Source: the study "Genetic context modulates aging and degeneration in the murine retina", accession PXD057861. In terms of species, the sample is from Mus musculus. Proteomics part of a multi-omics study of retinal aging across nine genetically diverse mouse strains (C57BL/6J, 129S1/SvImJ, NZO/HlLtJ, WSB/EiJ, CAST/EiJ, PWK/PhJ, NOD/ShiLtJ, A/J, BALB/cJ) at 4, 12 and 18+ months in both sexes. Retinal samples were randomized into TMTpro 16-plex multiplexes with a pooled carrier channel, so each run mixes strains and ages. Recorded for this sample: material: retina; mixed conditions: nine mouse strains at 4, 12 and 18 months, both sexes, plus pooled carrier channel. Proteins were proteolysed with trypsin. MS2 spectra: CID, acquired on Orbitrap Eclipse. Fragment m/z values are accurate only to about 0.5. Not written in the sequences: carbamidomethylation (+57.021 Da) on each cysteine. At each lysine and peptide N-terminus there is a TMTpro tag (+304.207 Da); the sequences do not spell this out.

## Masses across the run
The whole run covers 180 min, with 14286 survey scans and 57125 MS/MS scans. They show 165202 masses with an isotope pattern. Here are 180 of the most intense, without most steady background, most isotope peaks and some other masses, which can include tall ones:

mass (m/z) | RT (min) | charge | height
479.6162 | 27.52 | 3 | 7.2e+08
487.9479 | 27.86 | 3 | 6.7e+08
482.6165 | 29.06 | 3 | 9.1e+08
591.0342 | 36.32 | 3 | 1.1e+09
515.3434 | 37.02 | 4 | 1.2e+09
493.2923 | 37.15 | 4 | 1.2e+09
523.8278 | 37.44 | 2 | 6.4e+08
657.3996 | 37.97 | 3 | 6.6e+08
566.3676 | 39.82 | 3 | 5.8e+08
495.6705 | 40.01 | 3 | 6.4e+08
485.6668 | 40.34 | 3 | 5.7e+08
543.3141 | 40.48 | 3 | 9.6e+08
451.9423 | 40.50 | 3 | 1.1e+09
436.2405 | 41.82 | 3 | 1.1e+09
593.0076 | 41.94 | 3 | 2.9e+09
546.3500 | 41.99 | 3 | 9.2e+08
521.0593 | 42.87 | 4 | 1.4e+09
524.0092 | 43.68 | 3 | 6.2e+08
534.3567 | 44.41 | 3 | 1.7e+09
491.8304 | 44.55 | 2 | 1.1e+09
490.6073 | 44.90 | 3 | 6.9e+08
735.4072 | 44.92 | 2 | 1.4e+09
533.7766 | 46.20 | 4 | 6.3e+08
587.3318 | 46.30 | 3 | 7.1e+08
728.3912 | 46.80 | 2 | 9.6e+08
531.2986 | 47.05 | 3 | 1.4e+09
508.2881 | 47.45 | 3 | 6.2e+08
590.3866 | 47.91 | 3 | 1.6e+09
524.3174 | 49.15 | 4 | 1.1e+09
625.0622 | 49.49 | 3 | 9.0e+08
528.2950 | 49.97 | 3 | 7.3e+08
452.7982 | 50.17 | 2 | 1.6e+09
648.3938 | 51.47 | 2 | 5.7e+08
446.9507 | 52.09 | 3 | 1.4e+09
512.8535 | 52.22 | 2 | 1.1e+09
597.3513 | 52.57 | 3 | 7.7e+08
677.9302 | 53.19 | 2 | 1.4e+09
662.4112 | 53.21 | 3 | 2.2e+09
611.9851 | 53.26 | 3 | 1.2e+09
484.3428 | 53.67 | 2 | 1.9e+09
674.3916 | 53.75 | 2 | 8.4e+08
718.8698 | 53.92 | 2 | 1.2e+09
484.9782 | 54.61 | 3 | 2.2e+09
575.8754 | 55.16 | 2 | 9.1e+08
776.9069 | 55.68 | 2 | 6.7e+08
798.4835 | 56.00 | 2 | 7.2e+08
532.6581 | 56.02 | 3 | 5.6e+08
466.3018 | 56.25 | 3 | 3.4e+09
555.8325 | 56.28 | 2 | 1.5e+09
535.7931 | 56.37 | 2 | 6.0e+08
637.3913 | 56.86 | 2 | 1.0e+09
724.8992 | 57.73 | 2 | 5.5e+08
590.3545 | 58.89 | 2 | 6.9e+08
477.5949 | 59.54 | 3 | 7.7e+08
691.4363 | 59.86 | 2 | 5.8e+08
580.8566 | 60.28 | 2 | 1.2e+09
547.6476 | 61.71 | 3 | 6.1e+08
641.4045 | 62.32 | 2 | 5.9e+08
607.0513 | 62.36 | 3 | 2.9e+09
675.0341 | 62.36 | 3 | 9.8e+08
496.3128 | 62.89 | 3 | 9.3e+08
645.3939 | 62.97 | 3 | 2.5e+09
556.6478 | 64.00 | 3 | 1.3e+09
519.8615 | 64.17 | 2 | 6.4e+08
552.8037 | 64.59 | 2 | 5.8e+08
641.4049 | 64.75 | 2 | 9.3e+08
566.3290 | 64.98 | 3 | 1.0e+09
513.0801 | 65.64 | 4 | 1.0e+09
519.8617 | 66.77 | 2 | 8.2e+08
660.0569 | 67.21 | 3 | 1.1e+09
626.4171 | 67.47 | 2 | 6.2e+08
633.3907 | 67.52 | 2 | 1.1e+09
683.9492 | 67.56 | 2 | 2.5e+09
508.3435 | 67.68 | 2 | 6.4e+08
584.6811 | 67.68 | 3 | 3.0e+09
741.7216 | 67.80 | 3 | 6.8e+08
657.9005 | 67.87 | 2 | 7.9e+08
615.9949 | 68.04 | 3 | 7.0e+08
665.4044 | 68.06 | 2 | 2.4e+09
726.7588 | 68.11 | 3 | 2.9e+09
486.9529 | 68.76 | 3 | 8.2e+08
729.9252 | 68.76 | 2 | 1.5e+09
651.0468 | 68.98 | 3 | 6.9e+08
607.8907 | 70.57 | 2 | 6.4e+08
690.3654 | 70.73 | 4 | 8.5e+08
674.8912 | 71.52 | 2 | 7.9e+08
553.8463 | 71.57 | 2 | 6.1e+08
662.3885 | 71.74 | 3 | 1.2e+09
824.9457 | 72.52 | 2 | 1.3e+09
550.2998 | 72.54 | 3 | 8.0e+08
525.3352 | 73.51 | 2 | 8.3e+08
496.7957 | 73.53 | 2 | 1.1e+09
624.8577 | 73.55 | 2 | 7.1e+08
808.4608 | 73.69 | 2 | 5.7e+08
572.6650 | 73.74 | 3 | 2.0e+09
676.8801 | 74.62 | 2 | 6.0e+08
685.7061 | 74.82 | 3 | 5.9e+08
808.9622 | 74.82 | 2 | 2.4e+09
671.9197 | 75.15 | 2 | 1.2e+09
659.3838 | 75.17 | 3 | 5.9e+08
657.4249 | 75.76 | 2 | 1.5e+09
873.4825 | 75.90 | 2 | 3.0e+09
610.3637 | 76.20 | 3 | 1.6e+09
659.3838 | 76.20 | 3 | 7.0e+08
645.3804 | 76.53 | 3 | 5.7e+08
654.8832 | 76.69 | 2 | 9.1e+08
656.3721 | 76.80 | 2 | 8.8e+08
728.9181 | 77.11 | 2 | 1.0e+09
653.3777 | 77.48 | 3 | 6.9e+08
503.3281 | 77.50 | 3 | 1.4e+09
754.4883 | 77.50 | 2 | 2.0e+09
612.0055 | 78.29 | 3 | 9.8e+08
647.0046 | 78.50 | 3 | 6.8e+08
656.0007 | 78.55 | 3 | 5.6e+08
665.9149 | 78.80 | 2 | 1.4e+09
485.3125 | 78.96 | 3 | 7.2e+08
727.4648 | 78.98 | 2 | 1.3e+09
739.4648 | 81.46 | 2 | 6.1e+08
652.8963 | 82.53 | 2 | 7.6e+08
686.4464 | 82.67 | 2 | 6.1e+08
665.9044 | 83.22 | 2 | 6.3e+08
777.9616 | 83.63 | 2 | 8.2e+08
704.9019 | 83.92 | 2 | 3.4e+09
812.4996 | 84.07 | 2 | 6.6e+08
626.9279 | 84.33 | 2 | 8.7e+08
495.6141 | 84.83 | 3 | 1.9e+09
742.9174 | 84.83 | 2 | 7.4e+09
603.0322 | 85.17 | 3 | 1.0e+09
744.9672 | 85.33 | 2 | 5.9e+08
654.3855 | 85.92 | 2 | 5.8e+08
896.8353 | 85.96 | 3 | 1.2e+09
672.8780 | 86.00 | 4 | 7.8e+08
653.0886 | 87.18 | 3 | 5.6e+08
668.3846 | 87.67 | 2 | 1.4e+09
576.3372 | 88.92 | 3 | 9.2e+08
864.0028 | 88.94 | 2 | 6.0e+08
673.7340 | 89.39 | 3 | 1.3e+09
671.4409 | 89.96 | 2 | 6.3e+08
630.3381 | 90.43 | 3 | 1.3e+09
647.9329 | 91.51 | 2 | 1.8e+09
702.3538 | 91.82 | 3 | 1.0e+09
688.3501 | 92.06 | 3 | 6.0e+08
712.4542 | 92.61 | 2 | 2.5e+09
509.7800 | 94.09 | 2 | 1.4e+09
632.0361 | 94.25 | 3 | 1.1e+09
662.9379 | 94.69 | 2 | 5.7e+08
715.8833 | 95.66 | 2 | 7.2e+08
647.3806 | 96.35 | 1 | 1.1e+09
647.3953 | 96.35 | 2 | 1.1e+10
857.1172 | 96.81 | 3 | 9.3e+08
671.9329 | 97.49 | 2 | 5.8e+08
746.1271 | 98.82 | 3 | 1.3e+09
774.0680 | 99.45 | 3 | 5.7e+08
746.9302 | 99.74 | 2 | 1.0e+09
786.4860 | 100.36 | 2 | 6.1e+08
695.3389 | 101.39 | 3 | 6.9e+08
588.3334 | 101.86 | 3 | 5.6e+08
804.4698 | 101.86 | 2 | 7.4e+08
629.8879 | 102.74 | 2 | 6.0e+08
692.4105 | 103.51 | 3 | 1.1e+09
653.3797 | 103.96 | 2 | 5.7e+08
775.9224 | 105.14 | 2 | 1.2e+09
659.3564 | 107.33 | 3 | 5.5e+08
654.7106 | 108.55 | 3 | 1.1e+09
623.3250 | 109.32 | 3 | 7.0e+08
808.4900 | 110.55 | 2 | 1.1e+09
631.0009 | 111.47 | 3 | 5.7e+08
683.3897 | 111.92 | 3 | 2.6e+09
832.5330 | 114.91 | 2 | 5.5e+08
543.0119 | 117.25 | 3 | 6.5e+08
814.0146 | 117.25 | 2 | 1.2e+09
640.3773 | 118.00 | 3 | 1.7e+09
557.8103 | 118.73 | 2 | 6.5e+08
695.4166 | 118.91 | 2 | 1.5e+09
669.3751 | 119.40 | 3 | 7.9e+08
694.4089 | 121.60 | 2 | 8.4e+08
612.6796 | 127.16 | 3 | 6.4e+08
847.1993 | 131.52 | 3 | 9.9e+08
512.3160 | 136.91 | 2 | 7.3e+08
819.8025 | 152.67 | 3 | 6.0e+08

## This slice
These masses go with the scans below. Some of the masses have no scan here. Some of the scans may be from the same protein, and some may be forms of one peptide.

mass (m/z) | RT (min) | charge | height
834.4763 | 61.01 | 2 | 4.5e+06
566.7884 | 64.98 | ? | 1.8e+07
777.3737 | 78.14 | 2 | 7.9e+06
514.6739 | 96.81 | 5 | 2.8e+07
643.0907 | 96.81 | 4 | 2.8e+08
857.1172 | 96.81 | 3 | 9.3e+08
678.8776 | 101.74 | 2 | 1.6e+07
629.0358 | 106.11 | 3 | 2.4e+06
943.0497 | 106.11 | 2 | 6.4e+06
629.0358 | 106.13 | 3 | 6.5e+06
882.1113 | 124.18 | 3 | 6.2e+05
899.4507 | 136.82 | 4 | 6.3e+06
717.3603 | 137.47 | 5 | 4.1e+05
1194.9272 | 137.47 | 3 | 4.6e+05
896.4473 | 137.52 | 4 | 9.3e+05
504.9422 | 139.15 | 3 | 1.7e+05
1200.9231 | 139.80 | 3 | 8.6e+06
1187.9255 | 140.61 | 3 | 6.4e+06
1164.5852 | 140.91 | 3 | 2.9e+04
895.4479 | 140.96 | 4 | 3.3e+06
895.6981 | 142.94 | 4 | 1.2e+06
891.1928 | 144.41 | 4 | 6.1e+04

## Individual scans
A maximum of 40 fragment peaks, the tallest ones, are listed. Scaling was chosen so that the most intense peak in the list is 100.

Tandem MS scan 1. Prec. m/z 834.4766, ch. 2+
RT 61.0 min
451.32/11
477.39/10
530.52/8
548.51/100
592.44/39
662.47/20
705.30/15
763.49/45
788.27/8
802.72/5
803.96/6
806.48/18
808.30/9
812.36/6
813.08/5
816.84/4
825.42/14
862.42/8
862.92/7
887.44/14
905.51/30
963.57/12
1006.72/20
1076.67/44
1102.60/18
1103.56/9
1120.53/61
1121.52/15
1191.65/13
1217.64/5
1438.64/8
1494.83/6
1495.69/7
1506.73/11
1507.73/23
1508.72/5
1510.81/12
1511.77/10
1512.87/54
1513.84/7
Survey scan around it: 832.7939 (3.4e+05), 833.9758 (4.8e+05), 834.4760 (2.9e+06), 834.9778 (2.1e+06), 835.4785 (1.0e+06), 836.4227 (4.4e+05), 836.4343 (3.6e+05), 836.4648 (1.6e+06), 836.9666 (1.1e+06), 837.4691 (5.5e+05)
Peak annotations: 451.32 is y1 +K | 548.51 is y2 +P | 662.47 is y3 +N | 763.49 is y4 +T | 862.42 is y5 +V | 963.57 is y6 +T | 1076.67 is y7 +L | 1191.65 is y8 +D | 477.39 is b2 +GD | 592.44 is b3 +D | 705.30 is b4 +L | 806.48 is b5 +T | 905.51 is b6 +V | 1006.72 is b7 +T | 1120.53 is b8 +N | 1217.64 is b9 +P | 887.44 is b6-18 | 1102.60 is b8-18 | 825.42 is precursor-18^2+ | 1121.52 is b8 iso1
Sequences that fit:
#1 GDDLTVTNPK, 99%
Protein: Alpha-enolase (Eno1, P17182) (or a close relative)

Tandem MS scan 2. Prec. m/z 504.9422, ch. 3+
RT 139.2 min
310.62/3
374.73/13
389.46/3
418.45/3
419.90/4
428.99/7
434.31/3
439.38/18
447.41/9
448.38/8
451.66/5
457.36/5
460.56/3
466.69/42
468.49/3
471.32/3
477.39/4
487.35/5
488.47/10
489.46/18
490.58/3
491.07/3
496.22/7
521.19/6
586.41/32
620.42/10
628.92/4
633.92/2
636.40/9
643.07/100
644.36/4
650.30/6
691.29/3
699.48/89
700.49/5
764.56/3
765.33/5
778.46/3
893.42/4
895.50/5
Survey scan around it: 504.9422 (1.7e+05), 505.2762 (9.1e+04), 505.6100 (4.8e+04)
Peak annotations: 620.42 is y5 | 418.45 is b1 +L | 489.46 is b2 +A | 636.40 is b3 +M[+15.9949] | 764.56 is b4 +Q | 893.42 is b5 +E | 447.41 is b5^2+ | 586.41 is b7^2+ +FM | 643.07 is b8^2+ +I | 699.48 is b9^2+ +L | 471.32 is b2-18 | 490.58 is b2 iso1
Sequences that fit:
#1 LAM[+15.9949]QEFMILP, 55%
#2 LAMQEFM[+15.9949]ILP, 35%
Too few site-determining ions to place the modification firmly.
Protein: Alpha-enolase (Eno1, P17182) (or a close relative)

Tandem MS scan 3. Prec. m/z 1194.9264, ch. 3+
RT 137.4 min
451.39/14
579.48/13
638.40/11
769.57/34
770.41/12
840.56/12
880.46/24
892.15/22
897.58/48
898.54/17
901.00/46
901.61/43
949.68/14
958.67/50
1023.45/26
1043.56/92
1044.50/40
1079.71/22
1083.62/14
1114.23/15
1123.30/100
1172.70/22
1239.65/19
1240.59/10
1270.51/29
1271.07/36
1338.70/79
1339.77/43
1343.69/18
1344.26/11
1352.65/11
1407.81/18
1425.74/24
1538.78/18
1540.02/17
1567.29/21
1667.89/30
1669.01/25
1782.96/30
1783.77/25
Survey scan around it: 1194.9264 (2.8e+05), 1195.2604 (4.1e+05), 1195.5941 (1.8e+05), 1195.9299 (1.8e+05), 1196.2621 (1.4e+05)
Peak annotations: 451.39 is y1 +K | 579.48 is y2 +Q | 769.57 is y3 +W[+3.9949] | 840.56 is y4 +A | 897.58 is y5 +G | 1083.62 is y6 +W | 901.00 is y12^2+ | 958.67 is y13^2+ +D | 1023.45 is y14^2+ +E | 1079.71 is y15^2+ +I | 1123.30 is y16^2+ +S | 1172.70 is y17^2+ +V | 1271.07 is y19^2+ +PV | 1352.65 is y20^2+ +Y | 638.40 is b3 +SFV | 880.46 is b5 +QN | 1043.56 is b6 +Y | 1239.65 is b8 +PV | 1338.70 is b9 +V | 1425.74 is b10 +S | 1538.78 is b11 +I | 1667.89 is b12 +E | 1782.96 is b13 +D | 1114.23 is y16-18^2+ | 892.15 is b13^2+ or y12-18^2+ | 1407.81 is b22^2+ or b10-18 | 770.41 is y3 iso1 | 898.54 is y5 iso1 | 1044.50 is b6 iso1 | 1240.59 is b8 iso1 | 1339.77 is b9 iso1 | 1669.01 is b12 iso1 | 1783.77 is b13 iso1
Sequences that fit:
#1 SFVQNYPVVSIEDPFDQDDWGAW[+3.9949]QK, 90%
Protein: Alpha-enolase (Eno1, P17182)

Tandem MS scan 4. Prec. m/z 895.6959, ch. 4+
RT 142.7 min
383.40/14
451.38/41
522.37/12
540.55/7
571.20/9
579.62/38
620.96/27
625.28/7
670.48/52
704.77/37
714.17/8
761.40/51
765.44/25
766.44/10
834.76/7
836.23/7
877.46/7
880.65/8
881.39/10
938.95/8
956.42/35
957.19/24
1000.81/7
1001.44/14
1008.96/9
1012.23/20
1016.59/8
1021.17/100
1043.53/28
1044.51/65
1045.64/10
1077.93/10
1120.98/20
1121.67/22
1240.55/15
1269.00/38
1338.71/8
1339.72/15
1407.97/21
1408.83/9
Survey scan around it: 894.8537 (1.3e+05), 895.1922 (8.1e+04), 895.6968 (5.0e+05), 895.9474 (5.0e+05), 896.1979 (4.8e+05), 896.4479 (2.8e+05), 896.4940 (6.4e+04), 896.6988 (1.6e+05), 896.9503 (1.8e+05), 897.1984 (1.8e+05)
Compared with scan 3, this peptide measures about 3.00 Da lighter. The peaks in common include scan 3's y1 and y2. Shifted by that mass, divided by the ion's charge: that scan's y15^2+ to 1077.93.
Peak annotations: 451.38 is y1 +K | 579.62 is y2 +Q | 765.44 is y3 +W | 383.40 is y3^2+ | 540.55 is y6^2+ +WGA | 956.42 is y13^2+ | 1021.17 is y14^2+ +E | 1077.93 is y15^2+ +I | 1120.98 is y16^2+ +S | 1269.00 is y19^2+ +PVV | 881.39 is b5 | 1044.51 is b6 +Y | 1240.55 is b8 +PV | 620.96 is b8^2+ | 1339.72 is b9 +V | 670.48 is b9^2+ | 834.76 is b12^2+ +SIE | 1012.23 is y14-18^2+ | 1016.59 is a6 | 1407.97 is y21^2+ or b22^2+ | 1045.64 is b6 iso1
Sequences that fit:
#1 SFVQN[+0.9840]YPVVSIEDPFDQDDWGAWQK, 75%
#2 SFVQ[+0.9840]NYPVVSIEDPFDQDDWGAWQK, 15%
Too few site-determining ions to place the modification firmly.
Protein: Alpha-enolase (Eno1, P17182)

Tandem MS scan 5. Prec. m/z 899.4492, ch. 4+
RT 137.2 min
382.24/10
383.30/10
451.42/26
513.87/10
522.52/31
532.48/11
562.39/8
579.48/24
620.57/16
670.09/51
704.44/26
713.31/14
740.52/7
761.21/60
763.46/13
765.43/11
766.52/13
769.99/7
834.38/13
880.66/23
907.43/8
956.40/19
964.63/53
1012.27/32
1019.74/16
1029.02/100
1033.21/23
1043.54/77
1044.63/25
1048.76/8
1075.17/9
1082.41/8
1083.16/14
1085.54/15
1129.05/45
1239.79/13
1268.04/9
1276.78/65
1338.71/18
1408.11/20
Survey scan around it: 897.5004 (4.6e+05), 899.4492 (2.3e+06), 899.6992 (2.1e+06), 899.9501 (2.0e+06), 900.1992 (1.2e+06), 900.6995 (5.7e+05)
Peak annotations: nothing assigned
Sequences that fit: not identified

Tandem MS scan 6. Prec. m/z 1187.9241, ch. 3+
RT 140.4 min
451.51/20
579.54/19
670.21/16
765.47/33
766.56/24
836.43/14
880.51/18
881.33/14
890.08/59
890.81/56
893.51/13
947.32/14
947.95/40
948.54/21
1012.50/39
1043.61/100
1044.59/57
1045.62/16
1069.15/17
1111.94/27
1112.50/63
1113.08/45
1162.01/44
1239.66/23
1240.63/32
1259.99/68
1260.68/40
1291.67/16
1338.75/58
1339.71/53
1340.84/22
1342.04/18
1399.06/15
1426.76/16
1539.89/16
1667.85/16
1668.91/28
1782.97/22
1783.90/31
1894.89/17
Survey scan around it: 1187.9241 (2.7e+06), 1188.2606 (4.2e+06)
Relative to scan 3, this peptide measures about 21.01 Da lighter. Recurring here: scan 3's b5, b6, b8, b9, b12, b13, y1 and y2. Shifted by that mass, divided by the ion's charge: that scan's y12^2+ to 890.81, y13^2+ to 947.95, y14^2+ to 1012.50, y15^2+ to 1069.15, y16^2+ to 1112.50.
Peak annotations: 451.51 is y1 +K | 579.54 is y2 +Q | 765.47 is y3 +W | 836.43 is y4 +A | 893.51 is y5 +G | 890.81 is y12^2+ | 1894.89 is y13 +D | 947.95 is y13^2+ | 1012.50 is y14^2+ +E | 1069.15 is y15^2+ +I | 1112.50 is y16^2+ +S | 1162.01 is y17^2+ +V | 1259.99 is y19^2+ +PV | 880.51 is b5 | 1043.61 is b6 +Y | 1239.66 is b8 +PV | 1338.75 is b9 +V | 670.21 is b9^2+ | 1667.85 is b12 +SIE | 1782.97 is b13 +D | 1291.67 is y8-18 | 1399.06 is b22^2+ or y21^2+ | 1044.59 is b6 iso1 | 1339.71 is b9 iso1
Sequences that fit:
#1 SFVQNYPVVSIEDPFDQ[-17.0265]DDWGAWQK, 65%
Protein: Alpha-enolase (Eno1, P17182), if the peptide is right

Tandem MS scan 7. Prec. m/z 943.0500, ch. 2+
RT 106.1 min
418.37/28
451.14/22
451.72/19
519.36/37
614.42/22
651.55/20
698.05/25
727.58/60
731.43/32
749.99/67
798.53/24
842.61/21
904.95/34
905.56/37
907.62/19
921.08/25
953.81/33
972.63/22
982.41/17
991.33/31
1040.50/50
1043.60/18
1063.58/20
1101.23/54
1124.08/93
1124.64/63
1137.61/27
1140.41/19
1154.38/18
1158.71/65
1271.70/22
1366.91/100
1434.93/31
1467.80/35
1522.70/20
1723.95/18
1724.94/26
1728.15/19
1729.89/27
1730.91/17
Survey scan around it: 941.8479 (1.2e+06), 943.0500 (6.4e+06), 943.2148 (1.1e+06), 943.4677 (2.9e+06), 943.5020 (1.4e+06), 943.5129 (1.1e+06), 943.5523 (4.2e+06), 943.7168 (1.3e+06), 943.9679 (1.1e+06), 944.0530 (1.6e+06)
Peak annotations: 451.14 is y1 +K | 614.42 is y2 +Y | 727.58 is y3 +L | 842.61 is y4 +D | 1366.91 is y9 | 1467.80 is y10 +T | 418.37 is b1 +I | 519.36 is b2 +T | 731.43 is b4 +PD | 972.63 is b6 +QL | 1043.60 is b7 +A | 1158.71 is b8 +D | 1271.70 is b9 +L | 1434.93 is b10 +Y | 1137.61 is y7-17
Sequences that fit:
#1 ITPDQLADLYK, 99%
Protein: Alpha-enolase (Eno1, P17182)

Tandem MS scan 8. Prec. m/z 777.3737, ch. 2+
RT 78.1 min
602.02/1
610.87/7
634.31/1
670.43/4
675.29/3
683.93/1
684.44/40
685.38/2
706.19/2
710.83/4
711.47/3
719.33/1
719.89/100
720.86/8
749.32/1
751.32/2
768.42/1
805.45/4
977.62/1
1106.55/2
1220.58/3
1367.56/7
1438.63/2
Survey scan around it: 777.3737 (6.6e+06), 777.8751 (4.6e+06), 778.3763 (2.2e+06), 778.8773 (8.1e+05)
Peak annotations: 749.32 is y8 | 805.45 is b5 | 1106.55 is b8 +GDE | 1220.58 is b10 +GG | 1367.56 is b11 +F | 1438.63 is b12 +A
Sequences that fit:
#1 DATNVGDEGGFAP, 90%
Protein: Alpha-enolase (Eno1, P17182) (or a close relative)

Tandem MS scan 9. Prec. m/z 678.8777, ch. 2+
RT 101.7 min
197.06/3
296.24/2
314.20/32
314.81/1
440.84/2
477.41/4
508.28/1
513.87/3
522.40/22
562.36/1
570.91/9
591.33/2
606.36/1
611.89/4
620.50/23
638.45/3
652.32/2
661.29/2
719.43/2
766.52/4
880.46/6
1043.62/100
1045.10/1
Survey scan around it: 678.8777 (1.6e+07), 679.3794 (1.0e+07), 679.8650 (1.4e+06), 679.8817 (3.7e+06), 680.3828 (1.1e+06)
Against scan 3, the neutral mass is about 2226.02 Da lighter. The peaks in common include that scan's b3, b5 and b6.
Peak annotations: 314.20 is y3 +PVV | 477.41 is y4 +Y | 591.33 is y5 +N | 719.43 is y6 +Q | 638.45 is b3 +SFV | 766.52 is b4 +Q | 880.46 is b5 +N | 1043.62 is b6 +Y | 296.24 is y3-18 | 620.50 is b3-18 | 522.40 is b2-17 or b6^2+
Sequences that fit:
#1 SFVQNYPVV, 99%
Protein: Alpha-enolase (Eno1, P17182)

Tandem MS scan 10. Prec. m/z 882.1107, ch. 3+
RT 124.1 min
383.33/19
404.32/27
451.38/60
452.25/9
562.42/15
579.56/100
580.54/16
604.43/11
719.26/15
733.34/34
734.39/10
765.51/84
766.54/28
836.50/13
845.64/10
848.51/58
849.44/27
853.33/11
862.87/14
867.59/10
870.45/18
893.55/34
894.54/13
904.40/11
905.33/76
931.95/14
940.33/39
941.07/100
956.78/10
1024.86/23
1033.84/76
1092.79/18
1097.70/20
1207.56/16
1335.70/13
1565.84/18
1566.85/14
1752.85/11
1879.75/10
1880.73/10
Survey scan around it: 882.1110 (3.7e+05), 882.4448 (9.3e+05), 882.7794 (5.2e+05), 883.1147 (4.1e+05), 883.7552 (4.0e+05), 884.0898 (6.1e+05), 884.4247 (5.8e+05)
Peak annotations: 451.38 is y1 +K | 579.56 is y2 +Q | 765.51 is y3 +W | 383.33 is y3^2+ | 836.50 is y4 +A | 893.55 is y5 +G | 719.26 is y9^2+ | 956.78 is y13^2+ | 404.32 is b1 +V | 604.43 is b3 +SI | 733.34 is b4 +E | 848.51 is b5 +D | 1207.56 is b8 +PFD | 1335.70 is b9 +Q | 1565.84 is b11 +DD | 905.33 is b13^2+ +WG | 940.33 is b14^2+ +A | 1033.84 is b15^2+ +W | 1097.70 is b16^2+ +Q | 562.42 is y2-17 | 867.59 is b12-18^2+ | 452.25 is y1 iso1 | 580.54 is y2 iso1 | 734.39 is b4 iso1 | 766.54 is y3 iso1 | 849.44 is b5 iso1 | 894.54 is y5 iso1 | 1566.85 is b11 iso1
Sequences that fit:
#1 VSIEDPFDQDDWGAWQK, 99%
Protein: Alpha-enolase (Eno1, P17182)

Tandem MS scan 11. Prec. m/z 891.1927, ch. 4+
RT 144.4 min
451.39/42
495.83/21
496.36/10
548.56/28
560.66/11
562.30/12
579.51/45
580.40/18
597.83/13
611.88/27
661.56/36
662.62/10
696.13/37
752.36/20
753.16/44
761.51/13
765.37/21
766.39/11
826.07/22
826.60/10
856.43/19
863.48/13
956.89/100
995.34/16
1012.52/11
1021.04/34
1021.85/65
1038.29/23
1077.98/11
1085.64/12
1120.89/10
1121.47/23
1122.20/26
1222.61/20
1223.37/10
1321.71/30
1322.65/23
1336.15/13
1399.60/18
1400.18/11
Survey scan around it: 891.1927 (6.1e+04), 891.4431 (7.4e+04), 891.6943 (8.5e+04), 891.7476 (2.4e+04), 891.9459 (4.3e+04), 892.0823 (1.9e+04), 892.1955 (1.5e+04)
Peak annotations: 451.39 is y1 +K | 579.51 is y2 +Q | 765.37 is y3 +W | 597.83 is y7^2+ | 956.89 is y13^2+ | 1021.04 is y14^2+ +E | 1077.98 is y15^2+ +I | 1121.47 is y16^2+ +S | 863.48 is b5 | 1222.61 is b8 +YPV | 1321.71 is b9 +V | 661.56 is b9^2+ | 826.07 is b12^2+ +SIE | 1399.60 is b22^2+ | 562.30 is y2-17 or b7^2+ | 580.40 is y2 iso1 | 1322.65 is b9 iso1
Sequences that fit:
#1 SFVQN[-17.0265]YPVVSIEDPFDQDDWGAWQK, 35%
Protein: Alpha-enolase (Eno1, P17182), if the peptide is right

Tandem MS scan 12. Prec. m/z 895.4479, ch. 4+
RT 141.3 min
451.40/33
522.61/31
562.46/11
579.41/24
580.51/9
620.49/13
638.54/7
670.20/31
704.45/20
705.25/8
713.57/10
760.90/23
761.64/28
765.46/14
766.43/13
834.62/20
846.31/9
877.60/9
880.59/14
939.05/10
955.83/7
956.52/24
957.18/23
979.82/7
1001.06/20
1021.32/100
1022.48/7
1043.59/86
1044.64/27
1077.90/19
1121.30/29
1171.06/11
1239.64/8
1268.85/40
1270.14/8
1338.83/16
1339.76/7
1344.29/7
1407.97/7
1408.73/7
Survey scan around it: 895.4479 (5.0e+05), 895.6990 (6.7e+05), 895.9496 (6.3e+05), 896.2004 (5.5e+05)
Relative to scan 3, the neutral mass is about 3.99 Da lighter. Recurring here: scan 3's b3, b5, b6, b8, b9, y1 and y2. Shifted by that mass, divided by the ion's charge: that scan's y3 to 765.46, y13^2+ to 956.52, y14^2+ to 1021.32, y15^2+ to 1077.90, y16^2+ to 1121.30.
Peak annotations: 451.40 is y1 +K | 579.41 is y2 +Q | 765.46 is y3 +W | 956.52 is y13^2+ | 1021.32 is y14^2+ +E | 1077.90 is y15^2+ +I | 1121.30 is y16^2+ +S | 1171.06 is y17^2+ +V | 1268.85 is y19^2+ +PV | 638.54 is b3 +SFV | 880.59 is b5 +QN | 1043.59 is b6 +Y | 522.61 is b6^2+ | 1239.64 is b8 +PV | 1338.83 is b9 +V | 670.20 is b9^2+ | 713.57 is b10^2+ +S | 834.62 is b12^2+ +IE | 562.46 is y2-17 | 1408.73 is b10-17 | 620.49 is b3-18 or b8^2+ | 580.51 is y2 iso1 | 1044.64 is b6 iso1 | 1339.76 is b9 iso1
Sequences that fit:
#1 SFVQNYPVVSIEDPFDQDDWGAWQK, 99%
Protein: Alpha-enolase (Eno1, P17182)

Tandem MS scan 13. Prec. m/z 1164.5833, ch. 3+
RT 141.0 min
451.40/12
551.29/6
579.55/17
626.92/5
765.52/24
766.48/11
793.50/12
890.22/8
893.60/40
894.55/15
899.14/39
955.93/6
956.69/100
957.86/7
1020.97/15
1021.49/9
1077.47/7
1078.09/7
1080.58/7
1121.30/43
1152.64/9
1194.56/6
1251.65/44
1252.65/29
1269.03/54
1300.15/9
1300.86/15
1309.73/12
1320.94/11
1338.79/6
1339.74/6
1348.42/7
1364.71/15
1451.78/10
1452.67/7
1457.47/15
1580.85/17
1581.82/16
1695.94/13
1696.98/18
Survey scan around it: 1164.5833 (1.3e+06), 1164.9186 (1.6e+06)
Compared with scan 12, the neutral mass is about 87.03 Da lighter. Recurring here: that scan's y1, y2, y3, y13^2+, y14^2+, y15^2+, y16^2+ and y19^2+. Moved by the same mass: that scan's b3 to 551.29 (b2 here), b5 to 793.50 (b4 here), b8 to 1152.64 (b7 here), b9 to 1251.65 (b8 here).
Peak annotations: 451.40 is y1 +K | 579.55 is y2 +Q | 765.52 is y3 +W | 893.60 is y5 +GA | 1194.56 is y7 +DW | 1309.73 is y8 +D | 899.14 is y12^2+ | 956.69 is y13^2+ +D | 1020.97 is y14^2+ +E | 1077.47 is y15^2+ +I | 1121.30 is y16^2+ +S | 1269.03 is y19^2+ +PVV | 551.29 is b2 +FV | 793.50 is b4 +QN | 1152.64 is b7 +YPV | 1251.65 is b8 +V | 1338.79 is b9 +S | 1451.78 is b10 +I | 1580.85 is b11 +E | 1695.94 is b12 +D | 1300.15 is b19^2+ | 1457.47 is b22^2+ +GAW | 890.22 is y12-18^2+ | 766.48 is y3 iso1 | 894.55 is y5 iso1 | 1252.65 is b8 iso1 | 1339.74 is b9 iso1 | 1452.67 is b10 iso1 | 1581.82 is b11 iso1
Sequences that fit:
#1 FVQNYPVVSIEDPFDQDDWGAWQK, 99%
Protein: Alpha-enolase (Eno1, P17182)

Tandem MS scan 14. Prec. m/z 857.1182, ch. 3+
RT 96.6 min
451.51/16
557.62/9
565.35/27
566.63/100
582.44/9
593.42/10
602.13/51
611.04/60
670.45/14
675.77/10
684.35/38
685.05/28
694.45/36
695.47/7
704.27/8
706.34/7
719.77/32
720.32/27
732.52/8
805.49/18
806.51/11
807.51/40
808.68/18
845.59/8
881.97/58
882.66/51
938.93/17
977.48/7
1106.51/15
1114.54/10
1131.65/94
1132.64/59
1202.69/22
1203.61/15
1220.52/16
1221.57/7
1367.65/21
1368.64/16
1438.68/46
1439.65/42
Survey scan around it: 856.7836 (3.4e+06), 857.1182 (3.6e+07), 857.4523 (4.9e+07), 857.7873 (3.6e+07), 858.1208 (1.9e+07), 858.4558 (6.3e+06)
Against scan 8, this peptide measures about 1015.60 Da heavier. The peaks in common include that scan's b5, b8, b10, b11 and b12.
Peak annotations: 451.51 is y1 +K | 565.35 is y2 +N | 694.45 is y3 +E | 807.51 is y4 +L | 1131.65 is y7 +PNI | 566.63 is y7^2+ | 1202.69 is y8 +A | 704.27 is y10^2+ +GF | 732.52 is y11^2+ +G | 706.34 is b4 | 805.49 is b5 +V | 977.48 is b7 +GD | 1106.51 is b8 +E | 582.44 is b9^2+ +G | 1220.52 is b10 +G | 611.04 is b10^2+ | 1367.65 is b11 +F | 684.35 is b11^2+ | 1438.68 is b12 +A | 719.77 is b12^2+ | 881.97 is b15^2+ +PNI | 938.93 is b16^2+ +L | 845.59 is y13-18^2+ | 602.13 is y8^2+ or b10-18^2+ | 695.47 is y3 iso1 | 806.51 is b5 iso1 | 808.68 is y4 iso1 | 1132.64 is y7 iso1 | 1203.61 is y8 iso1 | 1221.57 is b10 iso1 | 1368.64 is b11 iso1 | 1439.65 is b12 iso1
Sequences that fit:
#1 DATNVGDEGGFAPNILENK, 99%
Protein: Alpha-enolase (Eno1, P17182)

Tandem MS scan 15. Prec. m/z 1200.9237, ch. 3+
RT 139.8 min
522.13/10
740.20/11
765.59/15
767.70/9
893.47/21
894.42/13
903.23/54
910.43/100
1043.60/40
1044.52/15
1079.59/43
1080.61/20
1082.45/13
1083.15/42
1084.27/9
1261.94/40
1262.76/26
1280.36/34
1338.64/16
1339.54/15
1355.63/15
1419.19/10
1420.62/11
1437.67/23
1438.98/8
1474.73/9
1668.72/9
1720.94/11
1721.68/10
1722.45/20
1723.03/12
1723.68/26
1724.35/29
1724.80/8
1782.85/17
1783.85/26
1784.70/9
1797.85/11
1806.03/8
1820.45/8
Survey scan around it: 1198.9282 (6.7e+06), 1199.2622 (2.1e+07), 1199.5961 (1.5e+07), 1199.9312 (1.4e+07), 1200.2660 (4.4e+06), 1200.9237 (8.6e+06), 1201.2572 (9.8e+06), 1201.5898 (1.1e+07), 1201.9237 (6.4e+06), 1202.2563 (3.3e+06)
Peak annotations: nothing assigned
Sequences that fit: unidentified

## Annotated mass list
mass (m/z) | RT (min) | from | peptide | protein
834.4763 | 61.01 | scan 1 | GDDLTVTNPK | Eno1 (or a close relative)
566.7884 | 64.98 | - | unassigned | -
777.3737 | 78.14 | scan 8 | DATNVGDEGGFAP | Eno1 (or a close relative)
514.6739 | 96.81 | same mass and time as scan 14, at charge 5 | DATNVGDEGGFAPNILENK | Eno1
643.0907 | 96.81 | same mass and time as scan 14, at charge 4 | DATNVGDEGGFAPNILENK | Eno1
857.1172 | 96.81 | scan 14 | DATNVGDEGGFAPNILENK | Eno1
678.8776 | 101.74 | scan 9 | SFVQNYPVV | Eno1
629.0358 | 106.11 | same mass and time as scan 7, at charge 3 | ITPDQLADLYK | Eno1
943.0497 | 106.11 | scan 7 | ITPDQLADLYK | Eno1
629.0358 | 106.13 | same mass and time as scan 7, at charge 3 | ITPDQLADLYK | Eno1
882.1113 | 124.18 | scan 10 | VSIEDPFDQDDWGAWQK | Eno1
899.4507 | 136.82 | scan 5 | unassigned | -
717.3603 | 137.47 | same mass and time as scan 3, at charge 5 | SFVQNYPVVSIEDPFDQDDWGAW[+3.9949]QK | Eno1
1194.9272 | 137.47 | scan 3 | SFVQNYPVVSIEDPFDQDDWGAW[+3.9949]QK | Eno1
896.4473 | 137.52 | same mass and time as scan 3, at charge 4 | SFVQNYPVVSIEDPFDQDDWGAW[+3.9949]QK | Eno1
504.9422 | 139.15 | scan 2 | LAM[+15.9949]QEFMILP (site uncertain) | Eno1 (or a close relative)
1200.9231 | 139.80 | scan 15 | unassigned | -
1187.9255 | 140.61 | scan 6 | SFVQNYPVVSIEDPFDQ[-17.0265]DDWGAWQK (uncertain) | Eno1, if the peptide is right
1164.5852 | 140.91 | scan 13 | FVQNYPVVSIEDPFDQDDWGAWQK | Eno1
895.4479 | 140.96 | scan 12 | SFVQNYPVVSIEDPFDQDDWGAWQK | Eno1
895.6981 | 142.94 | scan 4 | SFVQN[+0.9840]YPVVSIEDPFDQDDWGAWQK (site uncertain) | Eno1
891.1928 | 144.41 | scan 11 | SFVQN[-17.0265]YPVVSIEDPFDQDDWGAWQK (only a guess) | Eno1, if the peptide is right

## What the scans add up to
- Scans 1, 2, 3, 4, 7, 8, 9, 10, 12, 13 and 14: 9 peptides of Alpha-enolase (Eno1, P17182). These scans cover residues 163-172, 203-221, 271-306 and 317-326 of its 434 residues. 3 of the peptides could also come from a close relative. Scans 6 and 11 may belong here too.